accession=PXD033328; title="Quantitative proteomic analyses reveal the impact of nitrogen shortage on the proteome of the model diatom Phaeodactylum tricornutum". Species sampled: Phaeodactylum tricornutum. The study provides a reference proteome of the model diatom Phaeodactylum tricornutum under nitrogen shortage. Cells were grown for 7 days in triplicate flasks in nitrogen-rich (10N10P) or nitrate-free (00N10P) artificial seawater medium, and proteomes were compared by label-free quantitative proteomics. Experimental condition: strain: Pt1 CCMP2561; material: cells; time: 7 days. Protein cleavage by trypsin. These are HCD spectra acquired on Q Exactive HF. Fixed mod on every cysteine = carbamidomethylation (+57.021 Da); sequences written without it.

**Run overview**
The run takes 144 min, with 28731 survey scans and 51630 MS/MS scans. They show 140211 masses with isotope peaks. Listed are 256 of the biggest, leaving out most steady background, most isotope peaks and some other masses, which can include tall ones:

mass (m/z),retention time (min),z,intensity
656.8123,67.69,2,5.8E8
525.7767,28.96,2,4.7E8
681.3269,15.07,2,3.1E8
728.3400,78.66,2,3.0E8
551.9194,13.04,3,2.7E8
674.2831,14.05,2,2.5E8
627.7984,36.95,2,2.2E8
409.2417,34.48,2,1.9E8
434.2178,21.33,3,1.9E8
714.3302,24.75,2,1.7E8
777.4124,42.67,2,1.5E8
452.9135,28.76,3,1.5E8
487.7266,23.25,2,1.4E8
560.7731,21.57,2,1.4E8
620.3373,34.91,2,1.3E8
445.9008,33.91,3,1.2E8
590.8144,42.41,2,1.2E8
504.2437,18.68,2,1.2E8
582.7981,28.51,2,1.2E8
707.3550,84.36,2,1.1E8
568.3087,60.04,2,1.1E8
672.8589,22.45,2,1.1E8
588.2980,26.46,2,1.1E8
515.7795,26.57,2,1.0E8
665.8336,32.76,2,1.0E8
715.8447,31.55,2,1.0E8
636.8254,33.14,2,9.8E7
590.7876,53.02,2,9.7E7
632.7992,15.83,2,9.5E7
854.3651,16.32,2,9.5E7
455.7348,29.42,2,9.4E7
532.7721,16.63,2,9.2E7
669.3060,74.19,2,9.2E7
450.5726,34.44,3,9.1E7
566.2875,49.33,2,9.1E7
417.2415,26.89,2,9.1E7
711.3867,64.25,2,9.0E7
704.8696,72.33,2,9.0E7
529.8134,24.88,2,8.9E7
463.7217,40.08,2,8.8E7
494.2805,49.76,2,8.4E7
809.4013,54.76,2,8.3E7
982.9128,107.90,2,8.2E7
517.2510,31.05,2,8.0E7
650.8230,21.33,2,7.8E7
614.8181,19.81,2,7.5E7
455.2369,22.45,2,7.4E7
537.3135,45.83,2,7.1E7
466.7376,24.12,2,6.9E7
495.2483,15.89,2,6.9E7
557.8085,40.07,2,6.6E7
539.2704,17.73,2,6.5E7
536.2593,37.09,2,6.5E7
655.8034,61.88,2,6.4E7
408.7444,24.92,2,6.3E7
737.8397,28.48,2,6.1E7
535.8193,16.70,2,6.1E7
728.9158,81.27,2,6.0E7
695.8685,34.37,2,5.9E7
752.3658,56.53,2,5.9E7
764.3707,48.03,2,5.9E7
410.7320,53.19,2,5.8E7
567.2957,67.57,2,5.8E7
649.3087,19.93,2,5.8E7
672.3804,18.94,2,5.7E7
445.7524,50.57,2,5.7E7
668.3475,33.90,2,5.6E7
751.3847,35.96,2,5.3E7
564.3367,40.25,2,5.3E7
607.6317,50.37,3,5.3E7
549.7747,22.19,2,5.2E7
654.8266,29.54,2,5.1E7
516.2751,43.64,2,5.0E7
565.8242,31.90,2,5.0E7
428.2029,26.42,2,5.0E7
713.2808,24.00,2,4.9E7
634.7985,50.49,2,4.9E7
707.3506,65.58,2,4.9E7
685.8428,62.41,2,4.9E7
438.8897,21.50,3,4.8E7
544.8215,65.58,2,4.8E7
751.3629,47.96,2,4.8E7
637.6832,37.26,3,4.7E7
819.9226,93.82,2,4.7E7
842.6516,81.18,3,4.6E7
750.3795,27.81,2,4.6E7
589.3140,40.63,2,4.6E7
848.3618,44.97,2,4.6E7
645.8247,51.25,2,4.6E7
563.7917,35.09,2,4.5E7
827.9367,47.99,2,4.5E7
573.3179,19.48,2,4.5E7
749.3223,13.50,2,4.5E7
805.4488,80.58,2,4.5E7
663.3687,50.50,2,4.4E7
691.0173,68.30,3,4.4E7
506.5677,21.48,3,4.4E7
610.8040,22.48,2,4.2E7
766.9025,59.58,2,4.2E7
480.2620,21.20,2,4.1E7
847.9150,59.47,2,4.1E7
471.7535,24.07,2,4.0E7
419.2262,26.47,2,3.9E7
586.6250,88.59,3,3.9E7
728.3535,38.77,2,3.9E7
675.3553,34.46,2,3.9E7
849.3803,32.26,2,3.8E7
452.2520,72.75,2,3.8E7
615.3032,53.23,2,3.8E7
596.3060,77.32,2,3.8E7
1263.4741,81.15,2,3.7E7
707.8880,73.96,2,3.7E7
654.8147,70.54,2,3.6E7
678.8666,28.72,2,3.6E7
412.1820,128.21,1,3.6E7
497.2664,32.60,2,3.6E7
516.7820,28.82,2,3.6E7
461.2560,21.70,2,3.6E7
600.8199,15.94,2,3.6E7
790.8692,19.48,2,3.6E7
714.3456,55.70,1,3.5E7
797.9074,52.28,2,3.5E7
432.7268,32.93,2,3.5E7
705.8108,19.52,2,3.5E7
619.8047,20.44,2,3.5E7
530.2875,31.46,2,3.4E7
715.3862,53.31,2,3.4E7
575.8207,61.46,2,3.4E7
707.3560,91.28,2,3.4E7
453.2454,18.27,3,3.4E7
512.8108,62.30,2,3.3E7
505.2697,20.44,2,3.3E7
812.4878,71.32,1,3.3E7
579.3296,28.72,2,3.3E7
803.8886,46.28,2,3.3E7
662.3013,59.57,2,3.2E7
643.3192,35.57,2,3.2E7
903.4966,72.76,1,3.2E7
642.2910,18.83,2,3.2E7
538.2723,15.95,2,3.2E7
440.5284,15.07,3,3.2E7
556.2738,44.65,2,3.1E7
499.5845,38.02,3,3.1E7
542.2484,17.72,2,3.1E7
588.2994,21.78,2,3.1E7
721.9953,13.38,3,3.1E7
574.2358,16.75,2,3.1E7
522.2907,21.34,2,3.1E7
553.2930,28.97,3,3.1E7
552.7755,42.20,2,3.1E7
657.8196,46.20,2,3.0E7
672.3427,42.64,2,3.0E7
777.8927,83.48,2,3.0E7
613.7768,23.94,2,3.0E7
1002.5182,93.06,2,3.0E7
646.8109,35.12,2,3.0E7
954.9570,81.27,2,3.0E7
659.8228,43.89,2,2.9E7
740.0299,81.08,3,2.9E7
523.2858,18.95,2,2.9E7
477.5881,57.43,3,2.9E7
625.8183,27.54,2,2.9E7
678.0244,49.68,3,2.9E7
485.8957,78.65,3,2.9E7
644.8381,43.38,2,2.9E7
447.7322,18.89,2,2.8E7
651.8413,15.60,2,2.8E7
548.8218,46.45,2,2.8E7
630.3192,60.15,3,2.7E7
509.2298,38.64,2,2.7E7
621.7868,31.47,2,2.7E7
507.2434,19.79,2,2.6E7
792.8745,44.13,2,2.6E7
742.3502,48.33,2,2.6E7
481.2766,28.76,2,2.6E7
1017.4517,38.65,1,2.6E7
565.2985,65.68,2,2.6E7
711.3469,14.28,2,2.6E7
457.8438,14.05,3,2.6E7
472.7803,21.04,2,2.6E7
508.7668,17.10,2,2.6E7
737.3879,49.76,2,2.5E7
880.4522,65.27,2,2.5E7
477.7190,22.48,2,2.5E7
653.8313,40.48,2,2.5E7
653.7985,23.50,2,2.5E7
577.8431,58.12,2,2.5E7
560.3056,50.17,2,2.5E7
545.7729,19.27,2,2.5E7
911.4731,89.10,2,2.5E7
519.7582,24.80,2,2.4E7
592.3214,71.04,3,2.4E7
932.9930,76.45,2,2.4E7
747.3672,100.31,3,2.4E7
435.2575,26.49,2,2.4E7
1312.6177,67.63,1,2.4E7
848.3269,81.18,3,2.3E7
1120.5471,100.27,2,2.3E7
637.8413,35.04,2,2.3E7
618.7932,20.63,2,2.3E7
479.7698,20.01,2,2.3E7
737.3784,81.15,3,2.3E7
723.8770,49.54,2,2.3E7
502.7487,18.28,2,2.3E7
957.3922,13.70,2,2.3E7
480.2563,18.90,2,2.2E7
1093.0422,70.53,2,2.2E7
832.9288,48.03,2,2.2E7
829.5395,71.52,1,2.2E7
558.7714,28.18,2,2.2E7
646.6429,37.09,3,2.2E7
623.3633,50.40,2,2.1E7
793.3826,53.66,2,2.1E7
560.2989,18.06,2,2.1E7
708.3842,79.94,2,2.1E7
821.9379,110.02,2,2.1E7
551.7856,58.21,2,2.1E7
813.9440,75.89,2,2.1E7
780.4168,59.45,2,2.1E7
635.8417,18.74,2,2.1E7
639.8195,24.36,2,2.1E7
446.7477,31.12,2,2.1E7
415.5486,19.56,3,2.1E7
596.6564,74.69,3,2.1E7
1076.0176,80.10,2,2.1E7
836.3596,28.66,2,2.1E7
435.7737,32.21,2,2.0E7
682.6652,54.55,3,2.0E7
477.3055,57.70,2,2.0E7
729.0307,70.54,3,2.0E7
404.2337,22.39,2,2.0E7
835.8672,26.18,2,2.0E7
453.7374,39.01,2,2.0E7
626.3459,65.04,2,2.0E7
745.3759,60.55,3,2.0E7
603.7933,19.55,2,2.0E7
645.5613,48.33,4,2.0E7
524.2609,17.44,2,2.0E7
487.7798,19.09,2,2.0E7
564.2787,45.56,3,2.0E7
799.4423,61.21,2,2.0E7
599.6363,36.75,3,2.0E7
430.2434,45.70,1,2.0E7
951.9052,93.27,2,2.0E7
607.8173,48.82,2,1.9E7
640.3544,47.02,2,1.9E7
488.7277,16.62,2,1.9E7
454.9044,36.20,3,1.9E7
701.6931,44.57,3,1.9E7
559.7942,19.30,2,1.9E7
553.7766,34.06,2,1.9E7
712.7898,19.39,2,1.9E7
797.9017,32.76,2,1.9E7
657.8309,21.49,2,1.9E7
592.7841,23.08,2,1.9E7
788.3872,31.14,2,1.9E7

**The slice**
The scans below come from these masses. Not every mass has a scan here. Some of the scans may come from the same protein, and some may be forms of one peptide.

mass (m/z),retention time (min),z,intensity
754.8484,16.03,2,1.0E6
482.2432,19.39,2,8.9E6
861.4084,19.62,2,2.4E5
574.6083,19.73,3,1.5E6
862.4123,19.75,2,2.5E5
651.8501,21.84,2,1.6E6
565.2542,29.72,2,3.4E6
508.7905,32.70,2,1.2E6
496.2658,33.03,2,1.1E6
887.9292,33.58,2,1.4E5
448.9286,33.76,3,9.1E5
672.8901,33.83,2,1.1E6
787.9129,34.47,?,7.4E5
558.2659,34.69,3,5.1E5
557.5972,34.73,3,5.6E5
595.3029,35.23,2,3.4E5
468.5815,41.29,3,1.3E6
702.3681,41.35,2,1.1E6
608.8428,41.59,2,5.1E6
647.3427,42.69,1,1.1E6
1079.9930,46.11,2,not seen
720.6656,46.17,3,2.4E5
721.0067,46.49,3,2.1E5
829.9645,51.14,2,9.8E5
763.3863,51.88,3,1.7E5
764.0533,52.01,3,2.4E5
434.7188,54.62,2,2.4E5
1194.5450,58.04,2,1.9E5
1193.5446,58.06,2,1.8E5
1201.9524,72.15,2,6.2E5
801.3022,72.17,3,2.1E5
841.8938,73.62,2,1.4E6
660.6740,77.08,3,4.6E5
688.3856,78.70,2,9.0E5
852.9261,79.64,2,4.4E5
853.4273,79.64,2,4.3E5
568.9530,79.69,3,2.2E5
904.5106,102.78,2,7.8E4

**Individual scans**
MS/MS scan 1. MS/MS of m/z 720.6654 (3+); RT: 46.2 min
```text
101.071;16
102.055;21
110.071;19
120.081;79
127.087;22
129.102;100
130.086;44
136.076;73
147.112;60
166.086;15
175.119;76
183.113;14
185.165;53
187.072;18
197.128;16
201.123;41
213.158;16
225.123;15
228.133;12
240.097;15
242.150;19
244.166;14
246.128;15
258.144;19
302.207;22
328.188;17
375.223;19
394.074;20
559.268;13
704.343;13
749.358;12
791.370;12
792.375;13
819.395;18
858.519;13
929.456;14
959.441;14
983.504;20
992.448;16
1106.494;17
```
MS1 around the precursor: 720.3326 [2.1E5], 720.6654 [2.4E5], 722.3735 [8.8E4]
Marked peaks:
* 147.112 = y1
* 375.223 = y3
* 704.343 = y6
* 791.370 = y7
* 992.448 = y9
* 1106.494 = y10
* 242.150 = b2
* 749.358 = b6
* 129.102 = y1-H2O
* 130.086 = y1-NH3
* 258.144 = y2-H2O
* 225.123 = b2-NH3
* 328.188 = int VVE
* 101.071 = immonium Q
* 102.055 = immonium E
* 120.081 = immonium F
* 792.375 = y7 M+1
Potential peptides:
  IQCTFVM[+15.9949]GVNNSSDDVVEK at M+2 (confidence 90%)
Protein: Translation elongation factor EF1B beta/delta subunit guanine nucleotide exchange domain-containing protein (PTTT1_LOCUS23195, A0A8J9X2J4)

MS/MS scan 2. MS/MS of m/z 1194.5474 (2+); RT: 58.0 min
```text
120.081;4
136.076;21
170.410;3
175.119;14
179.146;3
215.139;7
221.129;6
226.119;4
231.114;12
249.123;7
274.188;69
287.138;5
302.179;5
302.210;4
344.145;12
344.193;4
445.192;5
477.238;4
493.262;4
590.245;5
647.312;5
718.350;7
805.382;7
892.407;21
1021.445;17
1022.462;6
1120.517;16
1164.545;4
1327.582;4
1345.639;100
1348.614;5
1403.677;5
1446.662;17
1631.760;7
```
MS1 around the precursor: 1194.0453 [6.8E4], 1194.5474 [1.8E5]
Marked peaks:
* 175.119 = y1
* 274.188 = y2
* 647.312 = y6
* 718.350 = y7
* 805.382 = y8
* 892.407 = y9
* 1021.445 = y10
* 1120.517 = y11
* 1345.639 = y14
* 1446.662 = y15
* 1631.760 = y17
* 249.123 = b2
* 477.238 = b4
* 231.114 = b2-H2O
* 344.193 = b3-H2O
* 1348.614 = b13-NH3
* 221.129 = a2
* 215.139 = int TL
* 226.119 = int PGA
* 344.145 = int LDD
* 445.192 = int TLDD
* 120.081 = immonium F
* 136.076 = immonium Y
Potential peptides:
  FTLDDYGQTPGAVESSANSGDVR at M+2 (confidence 99%)
Protein: CSD domain-containing protein (PHATRDRAFT_46078, B7FZZ4)

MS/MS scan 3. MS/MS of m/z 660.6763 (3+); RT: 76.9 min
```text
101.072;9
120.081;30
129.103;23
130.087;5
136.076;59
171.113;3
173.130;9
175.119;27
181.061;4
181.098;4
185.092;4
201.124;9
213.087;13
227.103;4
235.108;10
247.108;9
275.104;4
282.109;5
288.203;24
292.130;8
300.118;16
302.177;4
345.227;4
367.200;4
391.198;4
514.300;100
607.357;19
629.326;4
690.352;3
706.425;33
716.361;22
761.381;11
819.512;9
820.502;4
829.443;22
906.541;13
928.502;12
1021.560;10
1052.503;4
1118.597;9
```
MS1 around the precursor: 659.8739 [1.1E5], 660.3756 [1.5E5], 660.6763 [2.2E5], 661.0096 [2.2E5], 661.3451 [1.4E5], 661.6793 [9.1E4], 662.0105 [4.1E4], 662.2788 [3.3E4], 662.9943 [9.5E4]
Marked peaks:
* 175.119 = y1
* 288.203 = y2
* 514.300 = y4
* 629.326 = y5
* 716.361 = y6
* 829.443 = y7
* 928.502 = y8
* 391.198 = b3
* 690.352 = b6
* 761.381 = b7
* 1052.503 = b9
* 171.113 = int VA
* 185.092 = int DP-CO
* 213.087 = int DP
* 227.103 = int PE
* 235.108 = int AY
* 282.109 = int SDP-H2O
* 292.130 = int YQ
* 300.118 = int SDP
* 101.072 = immonium Q
* 120.081 = immonium F
* 136.076 = immonium Y
Potential peptides:
  FKDVAEAYQVLSDPELR (confidence 99%)
Protein: J domain-containing protein (PTTT1_LOCUS41896, A0A8J9TJS1)
Another precursor seems to contribute: LSPDSIVYVGLR (2+, m/z 659.87): b2 201.124, y3 345.227, y5 607.357, y6 706.425, y7 819.512, y8 906.541

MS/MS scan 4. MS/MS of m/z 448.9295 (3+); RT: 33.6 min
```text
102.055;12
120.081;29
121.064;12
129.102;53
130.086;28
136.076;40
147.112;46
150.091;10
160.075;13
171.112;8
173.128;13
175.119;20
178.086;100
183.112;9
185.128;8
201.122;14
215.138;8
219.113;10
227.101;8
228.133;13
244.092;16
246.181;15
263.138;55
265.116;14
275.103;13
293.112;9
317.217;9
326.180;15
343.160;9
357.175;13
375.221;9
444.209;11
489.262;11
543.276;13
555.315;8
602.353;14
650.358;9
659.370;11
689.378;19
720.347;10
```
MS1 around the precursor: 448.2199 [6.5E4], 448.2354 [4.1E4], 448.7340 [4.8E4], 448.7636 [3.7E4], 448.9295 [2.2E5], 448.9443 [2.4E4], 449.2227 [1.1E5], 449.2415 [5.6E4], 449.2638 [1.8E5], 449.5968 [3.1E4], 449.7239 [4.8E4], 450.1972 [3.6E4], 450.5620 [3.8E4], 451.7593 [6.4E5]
Marked peaks:
* 147.112 = y1
* 317.217 = y3
* 659.370 = y6
* 129.102 = y1-H2O
* 130.086 = y1-NH3
* 543.276 = y5-NH3
* 228.133 = b4-NH3++
* 555.315 = b5-H2O
* 102.055 = immonium E
Potential peptides:
  KITETIVQDGLK (confidence 90%)
Protein: Translation elongation factor EF1B beta/delta subunit guanine nucleotide exchange domain-containing protein (PTTT1_LOCUS23195, A0A8J9X2J4)

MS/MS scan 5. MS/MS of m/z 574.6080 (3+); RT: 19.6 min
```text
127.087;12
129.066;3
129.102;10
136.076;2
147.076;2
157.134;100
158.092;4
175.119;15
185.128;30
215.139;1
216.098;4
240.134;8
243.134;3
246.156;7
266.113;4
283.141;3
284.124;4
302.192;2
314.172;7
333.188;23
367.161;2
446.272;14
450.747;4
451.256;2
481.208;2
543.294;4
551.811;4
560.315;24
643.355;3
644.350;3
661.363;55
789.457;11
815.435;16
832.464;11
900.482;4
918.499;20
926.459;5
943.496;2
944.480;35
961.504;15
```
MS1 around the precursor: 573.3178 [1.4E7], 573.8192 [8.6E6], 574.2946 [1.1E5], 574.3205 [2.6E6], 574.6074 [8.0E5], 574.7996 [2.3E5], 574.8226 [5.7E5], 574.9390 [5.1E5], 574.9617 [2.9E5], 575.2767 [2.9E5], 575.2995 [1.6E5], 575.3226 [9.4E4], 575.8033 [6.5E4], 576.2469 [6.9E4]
Marked peaks:
* 175.119 = y1
* 367.161 = y6++
* 185.128 = b2
* 158.092 = y1-NH3
* 643.355 = b6-NH3
* 157.134 = a2
Potential peptides:
  LAQPIHDVDEEGNER (confidence 60%)
  anything else (confidence 40%)
Protein: CSD domain-containing protein (PHATRDRAFT_46078, B7FZZ4), if the peptide is right

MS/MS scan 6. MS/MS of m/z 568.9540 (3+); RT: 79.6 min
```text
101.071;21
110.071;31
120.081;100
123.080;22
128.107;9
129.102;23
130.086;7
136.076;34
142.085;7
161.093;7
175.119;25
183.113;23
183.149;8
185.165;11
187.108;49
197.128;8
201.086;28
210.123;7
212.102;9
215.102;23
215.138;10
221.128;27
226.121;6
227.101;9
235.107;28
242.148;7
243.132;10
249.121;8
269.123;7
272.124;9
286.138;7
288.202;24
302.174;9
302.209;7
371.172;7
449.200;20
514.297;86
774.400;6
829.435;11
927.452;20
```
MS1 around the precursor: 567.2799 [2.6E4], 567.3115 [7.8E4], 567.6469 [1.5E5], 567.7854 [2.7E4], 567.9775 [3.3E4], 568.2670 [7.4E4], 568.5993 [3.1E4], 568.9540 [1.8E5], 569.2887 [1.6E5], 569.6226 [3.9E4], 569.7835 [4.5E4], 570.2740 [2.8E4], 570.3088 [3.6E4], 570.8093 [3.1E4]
Against scan 3, the neutral mass is about 275.17 Da lighter. Recurring here: scan 3's y1, y2, y4 and y7.
Marked peaks:
* 175.119 = y1
* 288.202 = y2
* 514.297 = y4
* 829.435 = y7
* 215.102 = b2
* 286.138 = b3
* 187.108 = a2
* 272.124 = int AEA
* 101.071 = immonium Q
* 136.076 = immonium Y
Potential peptides:
  DVAEAYQVLSDPELR (confidence 90%)
Protein: J domain-containing protein (PTTT1_LOCUS41896, A0A8J9TJS1)

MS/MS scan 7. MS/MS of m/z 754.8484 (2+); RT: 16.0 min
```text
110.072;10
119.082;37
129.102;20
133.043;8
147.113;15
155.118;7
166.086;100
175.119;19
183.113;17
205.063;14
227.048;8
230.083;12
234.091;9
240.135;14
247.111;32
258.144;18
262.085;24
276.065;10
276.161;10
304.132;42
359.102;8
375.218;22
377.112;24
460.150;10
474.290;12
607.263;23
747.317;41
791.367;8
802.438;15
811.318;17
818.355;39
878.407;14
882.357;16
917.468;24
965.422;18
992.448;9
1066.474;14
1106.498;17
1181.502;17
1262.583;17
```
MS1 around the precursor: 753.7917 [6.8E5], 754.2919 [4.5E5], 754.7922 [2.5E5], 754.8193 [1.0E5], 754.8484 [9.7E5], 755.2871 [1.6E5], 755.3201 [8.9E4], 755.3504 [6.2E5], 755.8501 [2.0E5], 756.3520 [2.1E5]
Marked peaks:
* 147.113 = y1
* 375.218 = y3
* 474.290 = y4
* 791.367 = y7
* 878.407 = y8
* 992.448 = y9
* 1106.498 = y10
* 1262.583 = y12
* 247.111 = b2
* 304.132 = b3
* 129.102 = y1-H2O
* 258.144 = y2-H2O
* 183.113 = b2-CH4SO
* 240.135 = b3-CH4SO
Potential peptides:
  VM[+15.9949]GVNNSSDDVVEK (confidence 99%)
Protein: Translation elongation factor EF1B beta/delta subunit guanine nucleotide exchange domain-containing protein (PTTT1_LOCUS23195, A0A8J9X2J4)

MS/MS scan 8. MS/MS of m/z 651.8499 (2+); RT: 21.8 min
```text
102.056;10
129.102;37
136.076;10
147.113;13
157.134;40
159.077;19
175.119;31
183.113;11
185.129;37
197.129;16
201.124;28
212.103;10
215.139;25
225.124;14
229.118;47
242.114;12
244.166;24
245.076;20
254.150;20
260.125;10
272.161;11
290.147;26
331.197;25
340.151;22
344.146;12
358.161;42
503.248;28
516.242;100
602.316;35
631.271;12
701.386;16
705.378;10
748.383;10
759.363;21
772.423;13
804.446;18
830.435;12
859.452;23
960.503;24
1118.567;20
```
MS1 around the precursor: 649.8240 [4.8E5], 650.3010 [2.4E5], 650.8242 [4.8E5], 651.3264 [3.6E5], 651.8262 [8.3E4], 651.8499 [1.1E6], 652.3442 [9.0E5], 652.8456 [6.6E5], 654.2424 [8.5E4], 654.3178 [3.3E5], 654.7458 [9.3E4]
Marked peaks:
* 147.113 = y1
* 244.166 = y2
* 331.197 = y3
* 503.248 = y5
* 772.423 = y8
* 859.452 = y9
* 960.503 = y10
* 1118.567 = y12
* 185.129 = b2
* 272.161 = b3
* 602.316 = b7
* 701.386 = b8
* 129.102 = y1-H2O
* 254.150 = b3-H2O
* 157.134 = a2
* 242.114 = int SAT-H2O
* 260.125 = int SAT
Potential peptides:
  LASATSAVVGDSPK (confidence 99%)
Protein: J domain-containing protein (PTTT1_LOCUS41896, A0A8J9TJS1)

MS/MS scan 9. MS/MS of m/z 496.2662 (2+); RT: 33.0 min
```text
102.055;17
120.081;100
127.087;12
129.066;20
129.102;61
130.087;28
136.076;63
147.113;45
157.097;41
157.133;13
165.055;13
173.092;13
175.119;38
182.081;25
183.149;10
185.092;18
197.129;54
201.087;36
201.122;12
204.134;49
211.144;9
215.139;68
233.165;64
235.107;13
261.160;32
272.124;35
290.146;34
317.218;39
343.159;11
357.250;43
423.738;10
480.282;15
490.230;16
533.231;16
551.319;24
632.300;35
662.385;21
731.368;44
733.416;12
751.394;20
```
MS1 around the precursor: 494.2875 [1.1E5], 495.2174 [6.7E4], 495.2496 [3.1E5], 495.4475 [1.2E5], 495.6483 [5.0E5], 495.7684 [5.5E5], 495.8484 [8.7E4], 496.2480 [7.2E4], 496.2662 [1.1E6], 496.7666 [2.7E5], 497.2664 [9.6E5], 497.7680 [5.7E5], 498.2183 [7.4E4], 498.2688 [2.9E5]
Marked peaks:
* 175.119 = y1
* 290.146 = y2
* 533.231 = y4
* 632.300 = y5
* 731.368 = y6
* 261.160 = b2
* 233.165 = a2
* 343.159 = int VQD
* 120.081 = immonium F
Potential peptides:
  FLVVQDDR (confidence 90%)
Protein: CSD domain-containing protein (PHATRDRAFT_46078, B7FZZ4)

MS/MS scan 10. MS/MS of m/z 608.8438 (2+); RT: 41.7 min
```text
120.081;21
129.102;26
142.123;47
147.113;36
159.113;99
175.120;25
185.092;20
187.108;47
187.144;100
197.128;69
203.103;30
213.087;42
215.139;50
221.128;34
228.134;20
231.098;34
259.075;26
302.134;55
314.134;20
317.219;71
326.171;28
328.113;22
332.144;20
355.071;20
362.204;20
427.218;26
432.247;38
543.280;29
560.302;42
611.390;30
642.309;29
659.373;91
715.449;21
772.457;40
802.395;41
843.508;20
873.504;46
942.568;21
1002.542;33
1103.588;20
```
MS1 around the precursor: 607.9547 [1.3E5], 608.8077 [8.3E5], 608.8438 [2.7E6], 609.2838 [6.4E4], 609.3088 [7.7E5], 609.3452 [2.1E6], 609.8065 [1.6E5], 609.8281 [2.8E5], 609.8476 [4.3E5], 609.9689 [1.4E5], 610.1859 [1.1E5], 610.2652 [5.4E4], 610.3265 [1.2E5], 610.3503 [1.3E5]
Compared with scan 4, the neutral mass is about 128.09 Da lighter. Shared peaks include scan 4's y1, y3 and y6.
Marked peaks:
* 147.113 = y1
* 317.219 = y3
* 432.247 = y4
* 560.302 = y5
* 659.373 = y6
* 772.457 = y7
* 873.504 = y8
* 1002.542 = y9
* 1103.588 = y10
* 215.139 = b2
* 129.102 = y1-H2O
* 543.280 = y5-NH3
* 197.128 = b2-H2O
* 326.171 = b3-H2O
* 427.218 = b4-H2O
* 187.144 = a2
* 203.103 = int TE-CO
* 213.087 = int TE-H2O
* 228.134 = int VQ
* 231.098 = int TE
* 314.134 = int TET-H2O
* 332.144 = int TET
Potential peptides:
  ITETIVQDGLK (confidence 99%)
Protein: Translation elongation factor EF1B beta/delta subunit guanine nucleotide exchange domain-containing protein (PTTT1_LOCUS23195, A0A8J9X2J4)

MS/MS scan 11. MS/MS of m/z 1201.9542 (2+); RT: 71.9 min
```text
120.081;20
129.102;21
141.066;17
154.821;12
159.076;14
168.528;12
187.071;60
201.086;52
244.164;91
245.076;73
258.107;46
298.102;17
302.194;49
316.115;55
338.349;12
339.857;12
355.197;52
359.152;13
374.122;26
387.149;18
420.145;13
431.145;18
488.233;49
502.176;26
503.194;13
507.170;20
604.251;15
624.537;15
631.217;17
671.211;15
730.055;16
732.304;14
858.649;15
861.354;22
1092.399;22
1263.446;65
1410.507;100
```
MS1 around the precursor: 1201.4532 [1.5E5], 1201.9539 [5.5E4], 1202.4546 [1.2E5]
Marked peaks:
* 244.164 = y2
* 488.233 = y4
* 732.304 = y6
* 861.354 = y7
* 1263.446 = y11
* 1410.507 = y12
* 187.071 = b2
* 258.107 = b3
* 387.149 = b4
* 502.176 = b5
* 631.217 = b6
* 129.102 = y1-H2O
* 355.197 = y3-H2O
* 159.076 = a2
* 359.152 = a4
* 201.086 = int AE
* 245.076 = int ED
* 507.170 = int DEFD
* 120.081 = immonium F
Potential peptides:
  ADAEDEFDVFGDDDEEDDEPK at M+1 (confidence 99%)
Protein: Translation elongation factor EF1B beta/delta subunit guanine nucleotide exchange domain-containing protein (PTTT1_LOCUS23195, A0A8J9X2J4)

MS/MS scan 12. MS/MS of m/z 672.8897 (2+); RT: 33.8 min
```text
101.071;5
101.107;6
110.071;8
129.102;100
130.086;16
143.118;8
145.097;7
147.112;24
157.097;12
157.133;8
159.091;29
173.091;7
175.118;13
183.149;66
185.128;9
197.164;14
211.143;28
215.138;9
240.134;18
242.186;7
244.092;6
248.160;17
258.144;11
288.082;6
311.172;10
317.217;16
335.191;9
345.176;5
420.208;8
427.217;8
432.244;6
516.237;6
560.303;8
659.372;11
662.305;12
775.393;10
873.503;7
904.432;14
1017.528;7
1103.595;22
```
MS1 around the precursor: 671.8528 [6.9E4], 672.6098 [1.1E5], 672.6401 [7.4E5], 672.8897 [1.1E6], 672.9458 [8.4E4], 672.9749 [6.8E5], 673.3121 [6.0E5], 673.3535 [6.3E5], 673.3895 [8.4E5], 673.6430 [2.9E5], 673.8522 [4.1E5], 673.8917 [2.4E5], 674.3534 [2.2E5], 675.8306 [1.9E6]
The same neutral mass as scan 4, at another charge and at about the same time. Recurring here: that scan's y1, y3 and y6.
Marked peaks:
* 147.112 = y1
* 317.217 = y3
* 432.244 = y4
* 560.303 = y5
* 659.372 = y6
* 873.503 = y8
* 1103.595 = y10
* 242.186 = b2
* 129.102 = y1-H2O
* 130.086 = y1-NH3
* 335.191 = b6-NH3++
* 101.107 = a1
* 101.071 = immonium Q
Potential peptides:
  KITETIVQDGLK (confidence 99%)
Protein: Translation elongation factor EF1B beta/delta subunit guanine nucleotide exchange domain-containing protein (PTTT1_LOCUS23195, A0A8J9X2J4)

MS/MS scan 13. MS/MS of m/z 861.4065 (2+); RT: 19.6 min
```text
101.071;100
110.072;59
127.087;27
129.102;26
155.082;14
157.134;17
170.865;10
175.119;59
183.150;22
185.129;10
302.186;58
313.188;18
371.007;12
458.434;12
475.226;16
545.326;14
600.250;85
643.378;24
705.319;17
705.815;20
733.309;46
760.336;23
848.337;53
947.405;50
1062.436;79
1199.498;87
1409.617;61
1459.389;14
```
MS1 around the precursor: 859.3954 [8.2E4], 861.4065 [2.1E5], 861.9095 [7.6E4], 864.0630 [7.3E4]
Marked peaks:
* 175.119 = y1
* 475.226 = y4
* 733.309 = y6
* 848.337 = y7
* 947.405 = y8
* 1062.436 = y9
* 1199.498 = y10
* 600.250 = y10++
* 1409.617 = y12
* 705.319 = y12++
* 185.129 = b2
* 313.188 = b3
* 760.336 = y13-H2O++
* 157.134 = a2
* 101.071 = immonium Q
* 110.072 = immonium H
* 705.815 = y12++ M+1
Potential peptides:
  LAQPIHDVDEEGNER (confidence 99%)
Protein: CSD domain-containing protein (PHATRDRAFT_46078, B7FZZ4)

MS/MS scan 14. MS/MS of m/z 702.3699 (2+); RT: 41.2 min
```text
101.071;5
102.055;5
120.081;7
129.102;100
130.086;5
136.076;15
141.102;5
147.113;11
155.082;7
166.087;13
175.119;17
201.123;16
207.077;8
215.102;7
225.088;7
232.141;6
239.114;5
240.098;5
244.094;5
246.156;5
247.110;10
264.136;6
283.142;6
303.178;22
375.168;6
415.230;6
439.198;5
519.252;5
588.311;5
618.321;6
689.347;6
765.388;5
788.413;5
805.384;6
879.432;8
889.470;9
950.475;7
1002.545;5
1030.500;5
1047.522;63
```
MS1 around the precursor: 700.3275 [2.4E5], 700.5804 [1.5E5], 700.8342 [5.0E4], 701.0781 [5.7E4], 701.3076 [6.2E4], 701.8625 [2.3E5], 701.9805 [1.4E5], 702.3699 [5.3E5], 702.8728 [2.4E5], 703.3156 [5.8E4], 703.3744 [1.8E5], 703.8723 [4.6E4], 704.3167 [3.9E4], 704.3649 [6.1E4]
Marked peaks:
* 175.119 = y1
* 232.141 = y2
* 303.178 = y3
* 519.252 = y5
* 618.321 = y6
* 765.388 = y7
* 879.432 = y8
* 950.475 = y9
* 1047.522 = y10
* 588.311 = y11++
* 1030.500 = y10-NH3
* 201.123 = a2
* 244.094 = int DAG
* 283.142 = int PAN
* 120.081 = immonium F
Potential peptides:
  DIKPANFVTDAGR (confidence 99%)
Protein: Casein kinase I (PTTT1_LOCUS18465, A0A8J9X3Z2)

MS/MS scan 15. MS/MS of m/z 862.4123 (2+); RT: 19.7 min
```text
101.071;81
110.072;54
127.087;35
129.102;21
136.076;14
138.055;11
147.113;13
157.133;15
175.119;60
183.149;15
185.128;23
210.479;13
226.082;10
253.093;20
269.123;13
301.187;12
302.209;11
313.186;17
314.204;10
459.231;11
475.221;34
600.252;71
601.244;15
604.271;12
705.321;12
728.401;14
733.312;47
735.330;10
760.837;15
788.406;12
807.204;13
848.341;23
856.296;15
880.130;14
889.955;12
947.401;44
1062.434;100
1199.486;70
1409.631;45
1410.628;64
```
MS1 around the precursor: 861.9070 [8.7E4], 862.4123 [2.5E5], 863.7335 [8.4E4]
Marked peaks:
* 175.119 = y1
* 475.221 = y4
* 604.271 = y5
* 733.312 = y6
* 848.341 = y7
* 947.401 = y8
* 1062.434 = y9
* 1199.486 = y10
* 600.252 = y10++
* 1409.631 = y12
* 705.321 = y12++
* 185.128 = b2
* 313.186 = b3
* 760.837 = y13-NH3++
* 157.133 = a2
* 253.093 = int HD
* 101.071 = immonium Q
* 110.072 = immonium H
* 1410.628 = y12 M+1
Potential peptides:
  LAQPIHDVDEEGNER at M+2 (confidence 99%)
Protein: CSD domain-containing protein (PHATRDRAFT_46078, B7FZZ4)

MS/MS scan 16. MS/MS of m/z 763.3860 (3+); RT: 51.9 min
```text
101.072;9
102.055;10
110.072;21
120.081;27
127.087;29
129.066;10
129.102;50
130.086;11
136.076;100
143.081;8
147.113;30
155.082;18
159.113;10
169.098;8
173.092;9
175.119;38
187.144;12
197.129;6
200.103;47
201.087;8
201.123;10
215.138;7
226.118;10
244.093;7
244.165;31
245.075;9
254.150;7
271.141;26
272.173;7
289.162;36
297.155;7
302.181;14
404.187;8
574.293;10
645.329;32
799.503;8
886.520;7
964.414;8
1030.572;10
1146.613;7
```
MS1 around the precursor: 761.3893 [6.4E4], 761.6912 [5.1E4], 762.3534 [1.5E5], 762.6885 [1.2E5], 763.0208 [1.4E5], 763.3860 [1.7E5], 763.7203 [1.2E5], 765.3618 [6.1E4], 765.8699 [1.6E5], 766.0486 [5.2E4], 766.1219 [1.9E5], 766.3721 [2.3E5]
Marked peaks:
* 175.119 = y1
* 799.503 = y7
* 129.066 = b2
* 200.103 = b3
* 271.141 = b4
* 101.072 = a2
* 244.093 = int ADG
* 102.055 = immonium E
Potential peptides:
  AGAAVANESGDKADGSSPLLSTLR at M+1 (confidence 50%)
  AGAAVAN[+0.9840]ESGDKADGSSPLLSTLR (confidence 35%)
  anything else (confidence 15%)
Protein: CSD domain-containing protein (PHATRDRAFT_46078, B7FZZ4)

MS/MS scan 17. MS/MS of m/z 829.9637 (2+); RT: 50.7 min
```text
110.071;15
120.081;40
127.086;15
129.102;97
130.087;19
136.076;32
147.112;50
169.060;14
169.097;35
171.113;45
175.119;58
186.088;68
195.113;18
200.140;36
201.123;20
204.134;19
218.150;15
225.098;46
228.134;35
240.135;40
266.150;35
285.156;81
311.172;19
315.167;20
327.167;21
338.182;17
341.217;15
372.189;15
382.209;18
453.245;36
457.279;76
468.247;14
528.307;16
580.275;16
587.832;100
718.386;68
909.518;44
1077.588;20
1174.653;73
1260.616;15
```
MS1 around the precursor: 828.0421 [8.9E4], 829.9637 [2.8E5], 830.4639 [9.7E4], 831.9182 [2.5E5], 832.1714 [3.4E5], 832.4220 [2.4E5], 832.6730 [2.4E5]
Marked peaks:
* 147.112 = y1
* 218.150 = y2
* 457.279 = y5
* 528.307 = y6
* 909.518 = y11
* 1077.588 = y13
* 1174.653 = y14
* 587.832 = y14++
* 171.113 = b2
* 285.156 = b3
* 129.102 = y1-H2O
* 130.087 = y1-NH3
* 200.140 = y2-H2O
* 201.123 = y2-NH3
* 468.247 = b5-NH3
* 240.135 = int APA
* 266.150 = int PPA
* 311.172 = int APAA
* 315.167 = int NLS
* 341.217 = int LNL
* 382.209 = int PAAAA
* 453.245 = int PAAAAA
Potential peptides:
  GLNLSPPAPAAAAAPAAAK (confidence 99%)
Protein: Translation elongation factor EF1B beta/delta subunit guanine nucleotide exchange domain-containing protein (PTTT1_LOCUS23195, A0A8J9X2J4)

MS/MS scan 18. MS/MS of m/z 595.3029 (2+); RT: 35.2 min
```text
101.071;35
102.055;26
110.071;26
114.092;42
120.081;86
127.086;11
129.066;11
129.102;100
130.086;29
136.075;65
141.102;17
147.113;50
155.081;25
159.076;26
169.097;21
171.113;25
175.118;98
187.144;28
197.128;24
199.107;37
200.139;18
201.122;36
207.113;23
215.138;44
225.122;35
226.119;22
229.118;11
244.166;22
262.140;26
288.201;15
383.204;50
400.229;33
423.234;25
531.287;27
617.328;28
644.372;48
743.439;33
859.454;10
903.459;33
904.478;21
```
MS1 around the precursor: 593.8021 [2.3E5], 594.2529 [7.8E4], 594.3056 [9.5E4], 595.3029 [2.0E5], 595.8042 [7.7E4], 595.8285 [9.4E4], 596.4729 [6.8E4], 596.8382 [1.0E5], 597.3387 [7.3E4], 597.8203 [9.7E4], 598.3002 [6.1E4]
Marked peaks:
* 175.118 = y1
* 288.201 = y2
* 531.287 = y4
* 644.372 = y5
* 743.439 = y6
* 159.076 = b2
* 101.071 = immonium Q
* 102.055 = immonium E
Potential peptides:
  TGQCVLENIR (confidence 99%)
Protein: CSD domain-containing protein (PHATRDRAFT_46078, B7FZZ4)

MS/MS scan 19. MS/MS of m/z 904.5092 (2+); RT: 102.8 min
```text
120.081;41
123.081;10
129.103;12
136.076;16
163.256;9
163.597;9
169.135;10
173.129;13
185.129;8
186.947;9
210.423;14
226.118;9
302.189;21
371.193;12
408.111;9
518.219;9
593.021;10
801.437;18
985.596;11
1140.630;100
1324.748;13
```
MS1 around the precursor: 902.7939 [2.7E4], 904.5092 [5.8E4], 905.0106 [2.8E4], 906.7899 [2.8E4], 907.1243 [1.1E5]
Marked peaks:
* 801.437 = y7
* 1140.630 = y10
* 1324.748 = y12
* 371.193 = b4
Potential peptides:
  EAVAIALPLEPSLELSR (confidence 85%)
  anything else (confidence 15%)
Protein: Uncharacterized protein (PTTT1_LOCUS22046, A0A8J9SLH7)

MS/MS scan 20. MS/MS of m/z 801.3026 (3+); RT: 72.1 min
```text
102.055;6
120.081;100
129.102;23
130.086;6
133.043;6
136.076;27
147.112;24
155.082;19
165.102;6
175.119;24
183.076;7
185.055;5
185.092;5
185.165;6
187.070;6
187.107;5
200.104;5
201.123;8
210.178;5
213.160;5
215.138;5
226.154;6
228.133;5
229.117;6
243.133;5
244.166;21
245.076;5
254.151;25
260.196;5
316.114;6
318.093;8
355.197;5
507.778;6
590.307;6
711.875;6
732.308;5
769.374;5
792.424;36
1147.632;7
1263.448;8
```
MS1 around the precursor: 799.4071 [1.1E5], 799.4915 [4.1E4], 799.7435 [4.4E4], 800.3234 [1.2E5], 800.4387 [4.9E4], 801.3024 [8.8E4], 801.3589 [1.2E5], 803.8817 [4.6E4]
Marked peaks:
* 147.112 = y1
* 244.166 = y2
* 187.107 = y3++
* 732.308 = y6
* 1263.448 = y11
* 187.070 = b2
* 129.102 = y1-H2O
* 130.086 = y1-NH3
* 226.154 = y2-H2O
* 355.197 = y3-H2O
* 316.114 = int DAE
* 102.055 = immonium E
* 120.081 = immonium F
Potential peptides:
  ADAEDEFDVFGDDDEEDDEPK (confidence 90%)
Protein: Translation elongation factor EF1B beta/delta subunit guanine nucleotide exchange domain-containing protein (PTTT1_LOCUS23195, A0A8J9X2J4)

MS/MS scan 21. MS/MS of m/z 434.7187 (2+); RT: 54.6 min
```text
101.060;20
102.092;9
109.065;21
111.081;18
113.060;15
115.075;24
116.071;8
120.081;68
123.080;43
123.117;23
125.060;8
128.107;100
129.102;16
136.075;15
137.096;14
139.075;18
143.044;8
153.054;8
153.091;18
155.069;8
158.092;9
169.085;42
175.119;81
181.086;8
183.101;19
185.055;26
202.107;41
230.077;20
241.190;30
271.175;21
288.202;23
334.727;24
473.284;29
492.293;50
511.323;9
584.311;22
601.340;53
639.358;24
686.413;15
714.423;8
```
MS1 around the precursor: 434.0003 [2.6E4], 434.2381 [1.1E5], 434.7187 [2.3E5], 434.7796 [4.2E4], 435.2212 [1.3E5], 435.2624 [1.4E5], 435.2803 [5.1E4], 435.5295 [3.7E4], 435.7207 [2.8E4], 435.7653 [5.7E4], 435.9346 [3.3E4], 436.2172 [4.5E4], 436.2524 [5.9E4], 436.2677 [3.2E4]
Marked peaks:
* 175.119 = y1
* 288.202 = y2
* 492.293 = y4
* 639.358 = y5
* 230.077 = b2
* 158.092 = y1-NH3
* 271.175 = y2-NH3
* 120.081 = immonium F
Potential peptides:
  DNFGFIR (confidence 70%)
  anything else (confidence 30%)
Protein: CSD domain-containing protein (PHATRDRAFT_46078, B7FZZ4), if the peptide is right

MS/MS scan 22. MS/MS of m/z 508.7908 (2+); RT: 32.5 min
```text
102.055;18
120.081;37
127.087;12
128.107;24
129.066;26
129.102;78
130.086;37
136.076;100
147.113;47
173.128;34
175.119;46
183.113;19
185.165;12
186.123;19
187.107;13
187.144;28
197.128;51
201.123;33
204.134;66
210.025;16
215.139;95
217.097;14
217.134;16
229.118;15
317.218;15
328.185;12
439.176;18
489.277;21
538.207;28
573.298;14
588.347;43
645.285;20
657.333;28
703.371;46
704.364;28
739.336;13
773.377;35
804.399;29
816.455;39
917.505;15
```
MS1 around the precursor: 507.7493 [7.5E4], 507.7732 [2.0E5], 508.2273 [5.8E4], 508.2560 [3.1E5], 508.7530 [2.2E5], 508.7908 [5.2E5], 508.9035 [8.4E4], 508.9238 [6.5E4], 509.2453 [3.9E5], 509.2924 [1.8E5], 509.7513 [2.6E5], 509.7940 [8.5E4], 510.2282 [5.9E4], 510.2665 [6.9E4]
Marked peaks:
* 175.119 = y1
* 489.277 = y4
* 588.347 = y5
* 703.371 = y6
* 816.455 = y7
* 917.505 = y8
* 201.123 = b2
* 183.113 = b2-H2O
* 173.128 = a2
* 328.185 = int LDV
Potential peptides:
  VTLDVVQSR (confidence 99%)
Protein: CSD domain-containing protein (PHATRDRAFT_46078, B7FZZ4)

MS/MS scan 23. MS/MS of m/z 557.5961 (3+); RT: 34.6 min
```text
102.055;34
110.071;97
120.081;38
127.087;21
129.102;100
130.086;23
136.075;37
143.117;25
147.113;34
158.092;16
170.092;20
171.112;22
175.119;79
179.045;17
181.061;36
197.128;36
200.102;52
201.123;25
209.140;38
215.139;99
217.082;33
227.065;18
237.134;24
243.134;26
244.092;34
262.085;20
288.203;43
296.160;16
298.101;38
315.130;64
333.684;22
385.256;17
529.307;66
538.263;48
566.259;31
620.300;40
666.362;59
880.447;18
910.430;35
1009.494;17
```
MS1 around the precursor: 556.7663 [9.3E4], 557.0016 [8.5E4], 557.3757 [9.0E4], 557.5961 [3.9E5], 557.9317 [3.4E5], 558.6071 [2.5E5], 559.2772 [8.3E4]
Marked peaks:
* 175.119 = y1
* 288.203 = y2
* 385.256 = y3
* 529.307 = y5
* 666.362 = y6
* 333.684 = y6++
* 910.430 = y8
* 620.300 = y11++
* 262.085 = b2
* 158.092 = y1-NH3
* 102.055 = immonium E
* 110.071 = immonium H
Potential peptides:
  NM[+15.9949]GLSEIDEHGSPLR (confidence 99%)
Protein: CSD domain-containing protein (PHATRDRAFT_46078, B7FZZ4)

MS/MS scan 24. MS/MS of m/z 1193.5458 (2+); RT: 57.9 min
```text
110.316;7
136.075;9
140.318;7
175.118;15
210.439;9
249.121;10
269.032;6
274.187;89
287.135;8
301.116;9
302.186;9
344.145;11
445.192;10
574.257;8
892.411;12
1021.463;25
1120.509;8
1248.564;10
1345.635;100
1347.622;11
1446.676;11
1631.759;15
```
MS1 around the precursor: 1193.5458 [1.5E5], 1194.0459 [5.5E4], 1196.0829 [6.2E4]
Marked peaks:
* 175.118 = y1
* 274.187 = y2
* 892.411 = y9
* 1021.463 = y10
* 1120.509 = y11
* 1248.564 = y13
* 1345.635 = y14
* 1446.676 = y15
* 1631.759 = y17
* 249.121 = b2
* 574.257 = b5-H2O
* 1347.622 = b13-H2O
* 287.135 = int GQT
* 344.145 = int LDD
* 445.192 = int TLDD
* 136.075 = immonium Y
Potential peptides:
  FTLDDYGQTPGAVESSANSGDVR (confidence 90%)
Protein: CSD domain-containing protein (PHATRDRAFT_46078, B7FZZ4)

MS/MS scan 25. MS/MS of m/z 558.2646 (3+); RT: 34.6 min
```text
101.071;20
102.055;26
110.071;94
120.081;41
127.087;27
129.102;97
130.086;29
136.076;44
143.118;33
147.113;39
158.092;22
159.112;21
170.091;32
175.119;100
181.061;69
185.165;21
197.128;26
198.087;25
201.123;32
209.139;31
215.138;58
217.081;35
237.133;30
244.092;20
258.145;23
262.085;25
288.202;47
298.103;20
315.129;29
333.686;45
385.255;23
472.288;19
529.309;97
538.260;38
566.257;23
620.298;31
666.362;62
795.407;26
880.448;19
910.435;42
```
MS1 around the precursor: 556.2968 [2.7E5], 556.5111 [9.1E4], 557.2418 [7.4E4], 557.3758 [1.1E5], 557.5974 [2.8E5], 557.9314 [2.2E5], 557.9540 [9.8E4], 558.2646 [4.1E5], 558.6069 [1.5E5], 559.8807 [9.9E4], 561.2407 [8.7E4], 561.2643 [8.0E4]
Marked peaks:
* 175.119 = y1
* 288.202 = y2
* 385.255 = y3
* 472.288 = y4
* 529.309 = y5
* 666.362 = y6
* 333.686 = y6++
* 795.407 = y7
* 910.435 = y8
* 620.298 = y11++
* 262.085 = b2
* 158.092 = y1-NH3
* 198.087 = b2-CH4SO
* 201.123 = int LS
* 217.081 = int SE
* 258.145 = int GLS
* 102.055 = immonium E
* 110.071 = immonium H
Potential peptides:
  NM[+15.9949]GLSEIDEHGSPLR at M+2 (confidence 98%)
Protein: CSD domain-containing protein (PHATRDRAFT_46078, B7FZZ4)

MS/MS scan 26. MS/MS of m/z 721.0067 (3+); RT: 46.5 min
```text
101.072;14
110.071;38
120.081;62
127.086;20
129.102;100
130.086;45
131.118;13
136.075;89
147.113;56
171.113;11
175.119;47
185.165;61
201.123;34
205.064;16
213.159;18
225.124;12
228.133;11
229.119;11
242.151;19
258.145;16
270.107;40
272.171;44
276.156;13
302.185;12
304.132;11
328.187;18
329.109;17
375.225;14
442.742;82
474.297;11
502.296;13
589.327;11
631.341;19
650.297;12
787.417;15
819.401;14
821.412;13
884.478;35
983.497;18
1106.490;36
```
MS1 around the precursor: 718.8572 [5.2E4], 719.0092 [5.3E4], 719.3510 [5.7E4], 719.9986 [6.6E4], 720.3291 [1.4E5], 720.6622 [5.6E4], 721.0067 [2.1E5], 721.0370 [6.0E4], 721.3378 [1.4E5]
Marked peaks:
* 147.113 = y1
* 276.156 = y2
* 375.225 = y3
* 474.297 = y4
* 589.327 = y5
* 1106.490 = y10
* 242.151 = b2
* 650.297 = b5
* 129.102 = y1-H2O
* 130.086 = y1-NH3
* 258.145 = y2-H2O
* 225.124 = b2-NH3
* 304.132 = int VM[+15.9949]G
* 328.187 = int VVE
* 101.072 = immonium Q
* 120.081 = immonium F
Potential peptides:
  IQCTFVM[+15.9949]GVNNSSDDVVEK at M+3 (confidence 90%)
Protein: Translation elongation factor EF1B beta/delta subunit guanine nucleotide exchange domain-containing protein (PTTT1_LOCUS23195, A0A8J9X2J4)

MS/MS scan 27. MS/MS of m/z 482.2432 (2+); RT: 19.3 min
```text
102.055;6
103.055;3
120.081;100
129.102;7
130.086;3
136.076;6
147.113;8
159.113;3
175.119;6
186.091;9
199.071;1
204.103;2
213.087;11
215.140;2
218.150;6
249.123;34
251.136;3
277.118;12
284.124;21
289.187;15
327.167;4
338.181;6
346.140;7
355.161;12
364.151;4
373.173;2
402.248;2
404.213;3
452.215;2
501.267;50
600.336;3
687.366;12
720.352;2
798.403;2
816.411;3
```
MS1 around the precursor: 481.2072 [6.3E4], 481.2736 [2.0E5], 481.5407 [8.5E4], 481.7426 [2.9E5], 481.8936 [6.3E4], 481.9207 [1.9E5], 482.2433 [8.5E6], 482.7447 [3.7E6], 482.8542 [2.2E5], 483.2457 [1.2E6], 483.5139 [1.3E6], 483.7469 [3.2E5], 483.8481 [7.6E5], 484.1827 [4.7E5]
Marked peaks:
* 147.113 = y1
* 218.150 = y2
* 289.187 = y3
* 404.213 = y4
* 501.267 = y5
* 251.136 = y5++
* 600.336 = y6
* 687.366 = y7
* 816.411 = y8
* 277.118 = b2
* 364.151 = b3
* 129.102 = y1-H2O
* 130.086 = y1-NH3
* 798.403 = y8-H2O
* 346.140 = b3-H2O
* 249.123 = a2
* 213.087 = int PD
* 284.124 = int PDA
* 355.161 = int PDAA
* 102.055 = immonium E
* 120.081 = immonium F
Potential peptides:
  FESVPDAAK (confidence 99%)
Protein: Translation elongation factor EF1B beta/delta subunit guanine nucleotide exchange domain-containing protein (PTTT1_LOCUS23195, A0A8J9X2J4)

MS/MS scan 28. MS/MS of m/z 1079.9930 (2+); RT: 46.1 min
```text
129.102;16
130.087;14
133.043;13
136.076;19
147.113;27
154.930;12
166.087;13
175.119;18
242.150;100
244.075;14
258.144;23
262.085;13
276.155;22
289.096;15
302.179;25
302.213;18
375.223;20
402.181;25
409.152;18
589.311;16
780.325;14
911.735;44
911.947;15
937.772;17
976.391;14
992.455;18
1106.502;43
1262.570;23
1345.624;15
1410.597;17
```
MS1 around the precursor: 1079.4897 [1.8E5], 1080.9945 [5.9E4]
Marked peaks:
* 147.113 = y1
* 276.155 = y2
* 375.223 = y3
* 992.455 = y9
* 1106.502 = y10
* 242.150 = b2
* 402.181 = b3
* 129.102 = y1-H2O
* 130.087 = y1-NH3
* 258.144 = y2-H2O
* 1345.624 = y13-CH4SO
* 244.075 = int CT-H2O
* 262.085 = int CT
* 289.096 = int QC
* 409.152 = int CTF
* 133.043 = immonium C(cam)
Potential peptides:
  IQCTFVM[+15.9949]GVNNSSDDVVEK at M+1 (confidence 99%)
Protein: Translation elongation factor EF1B beta/delta subunit guanine nucleotide exchange domain-containing protein (PTTT1_LOCUS23195, A0A8J9X2J4)

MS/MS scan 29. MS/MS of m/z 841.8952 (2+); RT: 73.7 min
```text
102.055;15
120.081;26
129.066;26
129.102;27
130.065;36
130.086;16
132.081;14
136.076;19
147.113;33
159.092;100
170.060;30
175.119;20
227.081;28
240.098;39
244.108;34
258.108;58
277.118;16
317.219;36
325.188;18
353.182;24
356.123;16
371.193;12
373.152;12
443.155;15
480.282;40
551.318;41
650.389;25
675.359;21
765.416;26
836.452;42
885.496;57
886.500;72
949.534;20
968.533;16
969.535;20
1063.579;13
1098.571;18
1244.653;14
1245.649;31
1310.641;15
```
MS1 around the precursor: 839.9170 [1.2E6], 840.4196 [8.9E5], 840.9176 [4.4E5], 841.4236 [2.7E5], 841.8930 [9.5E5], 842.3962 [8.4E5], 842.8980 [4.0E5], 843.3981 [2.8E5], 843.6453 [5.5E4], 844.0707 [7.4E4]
Marked peaks:
* 147.113 = y1
* 317.219 = y3
* 480.282 = y4
* 551.318 = y5
* 650.389 = y6
* 765.416 = y7
* 836.452 = y8
* 949.534 = y9
* 1063.579 = y10
* 1310.641 = y12
* 244.108 = b2
* 373.152 = b3
* 129.102 = y1-H2O
* 130.086 = y1-NH3
* 102.055 = immonium E
* 136.076 = immonium Y
* 159.092 = immonium W
Potential peptides:
  WGESCNLADVAYGIK (confidence 99%)
Protein: Translation elongation factor EF1B beta/delta subunit guanine nucleotide exchange domain-containing protein (PTTT1_LOCUS23195, A0A8J9X2J4)

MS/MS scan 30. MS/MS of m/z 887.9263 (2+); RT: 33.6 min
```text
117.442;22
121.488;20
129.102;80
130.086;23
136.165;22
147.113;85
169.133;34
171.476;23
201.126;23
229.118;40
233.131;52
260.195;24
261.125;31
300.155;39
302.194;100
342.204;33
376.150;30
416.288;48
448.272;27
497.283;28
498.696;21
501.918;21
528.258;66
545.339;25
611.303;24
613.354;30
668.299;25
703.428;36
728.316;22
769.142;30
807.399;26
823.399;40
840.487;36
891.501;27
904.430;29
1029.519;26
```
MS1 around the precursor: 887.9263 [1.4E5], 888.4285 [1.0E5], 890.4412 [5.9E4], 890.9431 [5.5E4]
Marked peaks:
* 147.113 = y1
* 260.195 = y2
* 448.272 = y4
* 703.428 = y7
* 840.487 = y8
* 261.125 = b2
* 376.150 = b3
* 129.102 = y1-H2O
* 130.086 = y1-NH3
* 233.131 = a2
Potential peptides:
  M[+15.9949]LDEATEEHGVVTSLK (confidence 90%)
Protein: CSD domain-containing protein (PHATRDRAFT_46078, B7FZZ4)

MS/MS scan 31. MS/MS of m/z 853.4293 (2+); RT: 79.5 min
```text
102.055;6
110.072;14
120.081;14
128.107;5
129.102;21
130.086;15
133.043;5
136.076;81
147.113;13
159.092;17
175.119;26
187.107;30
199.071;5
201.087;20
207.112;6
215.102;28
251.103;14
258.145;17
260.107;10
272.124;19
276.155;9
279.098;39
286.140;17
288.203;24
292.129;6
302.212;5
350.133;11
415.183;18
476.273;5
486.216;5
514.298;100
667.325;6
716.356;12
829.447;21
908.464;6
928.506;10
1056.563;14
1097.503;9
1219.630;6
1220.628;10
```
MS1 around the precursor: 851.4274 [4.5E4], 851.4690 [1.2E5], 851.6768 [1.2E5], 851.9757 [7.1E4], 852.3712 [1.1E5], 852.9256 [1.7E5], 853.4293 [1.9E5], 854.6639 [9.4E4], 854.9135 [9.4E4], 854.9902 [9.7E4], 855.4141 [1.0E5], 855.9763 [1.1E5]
Marked peaks:
* 175.119 = y1
* 288.203 = y2
* 514.298 = y4
* 716.356 = y6
* 829.447 = y7
* 928.506 = y8
* 1056.563 = y9
* 1219.630 = y10
* 215.102 = b2
* 286.140 = b3
* 415.183 = b4
* 486.216 = b5
* 187.107 = a2
* 258.145 = a3
* 201.087 = int AE
* 272.124 = int AEA
* 292.129 = int YQ
* 102.055 = immonium E
* 136.076 = immonium Y
* 1220.628 = y10 M+1
Potential peptides:
  DVAEAYQVLSDPELR at M+1 (confidence 99%)
Protein: J domain-containing protein (PTTT1_LOCUS41896, A0A8J9TJS1)

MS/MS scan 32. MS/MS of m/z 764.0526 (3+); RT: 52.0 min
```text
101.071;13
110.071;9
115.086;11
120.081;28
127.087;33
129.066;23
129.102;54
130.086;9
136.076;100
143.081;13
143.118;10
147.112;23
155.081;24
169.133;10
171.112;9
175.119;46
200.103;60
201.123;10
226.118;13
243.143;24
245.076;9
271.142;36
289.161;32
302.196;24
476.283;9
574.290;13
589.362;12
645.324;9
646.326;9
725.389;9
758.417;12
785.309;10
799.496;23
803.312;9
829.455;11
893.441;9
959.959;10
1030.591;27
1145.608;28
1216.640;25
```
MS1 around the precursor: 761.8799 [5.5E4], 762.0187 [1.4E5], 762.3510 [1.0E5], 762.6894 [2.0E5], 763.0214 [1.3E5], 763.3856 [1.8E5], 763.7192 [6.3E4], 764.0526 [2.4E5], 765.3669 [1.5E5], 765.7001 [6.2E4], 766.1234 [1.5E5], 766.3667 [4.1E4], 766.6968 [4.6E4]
Marked peaks:
* 175.119 = y1
* 476.283 = y4
* 589.362 = y5
* 799.496 = y7
* 1030.591 = y10
* 1145.608 = y11
* 1216.640 = y12
* 959.959 = y19++
* 129.066 = b2
* 200.103 = b3
* 271.142 = b4
* 101.071 = a2
* 243.143 = a4
Potential peptides:
  AGAAVAN[+0.9840]ESGDKADGSSPLLSTLR at M+2 (confidence 90%)
Protein: CSD domain-containing protein (PHATRDRAFT_46078, B7FZZ4)

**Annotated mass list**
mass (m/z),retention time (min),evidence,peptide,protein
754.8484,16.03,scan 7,VM[+15.9949]GVNNSSDDVVEK,Translation elongation factor EF1B beta/delta subunit guanine nucleotide exchange domain-containing protein (A0A8J9X2J4)
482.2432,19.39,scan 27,FESVPDAAK,Translation elongation factor EF1B beta/delta subunit guanine nucleotide exchange domain-containing protein (A0A8J9X2J4)
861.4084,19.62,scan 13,LAQPIHDVDEEGNER,CSD domain-containing protein (B7FZZ4)
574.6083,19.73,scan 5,LAQPIHDVDEEGNER (uncertain),"CSD domain-containing protein (B7FZZ4), if the peptide is right"
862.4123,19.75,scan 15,LAQPIHDVDEEGNER at M+2,CSD domain-containing protein (B7FZZ4)
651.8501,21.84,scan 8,LASATSAVVGDSPK,J domain-containing protein (A0A8J9TJS1)
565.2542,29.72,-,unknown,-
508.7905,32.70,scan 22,VTLDVVQSR,CSD domain-containing protein (B7FZZ4)
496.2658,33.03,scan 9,FLVVQDDR,CSD domain-containing protein (B7FZZ4)
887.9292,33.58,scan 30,M[+15.9949]LDEATEEHGVVTSLK,CSD domain-containing protein (B7FZZ4)
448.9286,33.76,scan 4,KITETIVQDGLK,Translation elongation factor EF1B beta/delta subunit guanine nucleotide exchange domain-containing protein (A0A8J9X2J4)
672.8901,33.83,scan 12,KITETIVQDGLK,Translation elongation factor EF1B beta/delta subunit guanine nucleotide exchange domain-containing protein (A0A8J9X2J4)
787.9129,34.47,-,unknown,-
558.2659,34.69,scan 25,NM[+15.9949]GLSEIDEHGSPLR at M+2,CSD domain-containing protein (B7FZZ4)
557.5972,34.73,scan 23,NM[+15.9949]GLSEIDEHGSPLR,CSD domain-containing protein (B7FZZ4)
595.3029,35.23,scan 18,TGQCVLENIR,CSD domain-containing protein (B7FZZ4)
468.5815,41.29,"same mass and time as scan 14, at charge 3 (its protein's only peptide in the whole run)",DIKPANFVTDAGR,Casein kinase I (A0A8J9X3Z2) (rests on one peptide)
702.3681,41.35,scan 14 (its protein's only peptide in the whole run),DIKPANFVTDAGR,Casein kinase I (A0A8J9X3Z2) (rests on one peptide)
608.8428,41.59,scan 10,ITETIVQDGLK,Translation elongation factor EF1B beta/delta subunit guanine nucleotide exchange domain-containing protein (A0A8J9X2J4)
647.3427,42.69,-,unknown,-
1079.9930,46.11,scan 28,IQCTFVM[+15.9949]GVNNSSDDVVEK at M+1,Translation elongation factor EF1B beta/delta subunit guanine nucleotide exchange domain-containing protein (A0A8J9X2J4)
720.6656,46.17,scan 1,IQCTFVM[+15.9949]GVNNSSDDVVEK at M+2,Translation elongation factor EF1B beta/delta subunit guanine nucleotide exchange domain-containing protein (A0A8J9X2J4)
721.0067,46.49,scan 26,IQCTFVM[+15.9949]GVNNSSDDVVEK at M+3,Translation elongation factor EF1B beta/delta subunit guanine nucleotide exchange domain-containing protein (A0A8J9X2J4)
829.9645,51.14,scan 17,GLNLSPPAPAAAAAPAAAK,Translation elongation factor EF1B beta/delta subunit guanine nucleotide exchange domain-containing protein (A0A8J9X2J4)
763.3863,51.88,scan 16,AGAAVANESGDKADGSSPLLSTLR at M+1 (uncertain),CSD domain-containing protein (B7FZZ4)
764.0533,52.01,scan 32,AGAAVAN[+0.9840]ESGDKADGSSPLLSTLR at M+2,CSD domain-containing protein (B7FZZ4)
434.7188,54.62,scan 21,DNFGFIR (uncertain),"CSD domain-containing protein (B7FZZ4), if the peptide is right"
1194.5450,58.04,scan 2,FTLDDYGQTPGAVESSANSGDVR at M+2,CSD domain-containing protein (B7FZZ4)
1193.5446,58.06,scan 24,FTLDDYGQTPGAVESSANSGDVR,CSD domain-containing protein (B7FZZ4)
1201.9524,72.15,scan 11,ADAEDEFDVFGDDDEEDDEPK at M+1,Translation elongation factor EF1B beta/delta subunit guanine nucleotide exchange domain-containing protein (A0A8J9X2J4)
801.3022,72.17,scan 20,ADAEDEFDVFGDDDEEDDEPK,Translation elongation factor EF1B beta/delta subunit guanine nucleotide exchange domain-containing protein (A0A8J9X2J4)
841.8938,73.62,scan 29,WGESCNLADVAYGIK,Translation elongation factor EF1B beta/delta subunit guanine nucleotide exchange domain-containing protein (A0A8J9X2J4)
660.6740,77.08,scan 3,FKDVAEAYQVLSDPELR,J domain-containing protein (A0A8J9TJS1)
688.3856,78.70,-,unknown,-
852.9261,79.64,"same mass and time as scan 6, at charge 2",DVAEAYQVLSDPELR,J domain-containing protein (A0A8J9TJS1)
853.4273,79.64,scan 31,DVAEAYQVLSDPELR at M+1,J domain-containing protein (A0A8J9TJS1)
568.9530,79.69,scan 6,DVAEAYQVLSDPELR,J domain-containing protein (A0A8J9TJS1)
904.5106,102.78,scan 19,EAVAIALPLEPSLELSR,Uncharacterized protein (A0A8J9SLH7)

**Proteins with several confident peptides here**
- Scans 1, 4, 7, 10, 11, 12, 17, 20, 26, 27, 28 and 29: 8 peptides of Translation elongation factor EF1B beta/delta subunit guanine nucleotide exchange domain-containing protein (PTTT1_LOCUS23195, A0A8J9X2J4). These scans cover residues 77-85, 104-143, 191-217 and 219-237 of its 256 residues.
- Scans 2, 9, 13, 15, 16, 18, 22, 23, 24, 25, 30 and 32: 8 peptides of CSD domain-containing protein (PHATRDRAFT_46078, B7FZZ4). These scans cover residues 272-294, 344-359, 407-414, 473-487, 628-642, 885-893, 895-904 and 1087-1110 of its 1240 residues. Scans 5 and 21 may belong here too.
- Scans 3, 6, 8 and 31: 3 peptides of J domain-containing protein (PTTT1_LOCUS41896, A0A8J9TJS1). These scans cover residues 42-58 and 106-119 of its 329 residues.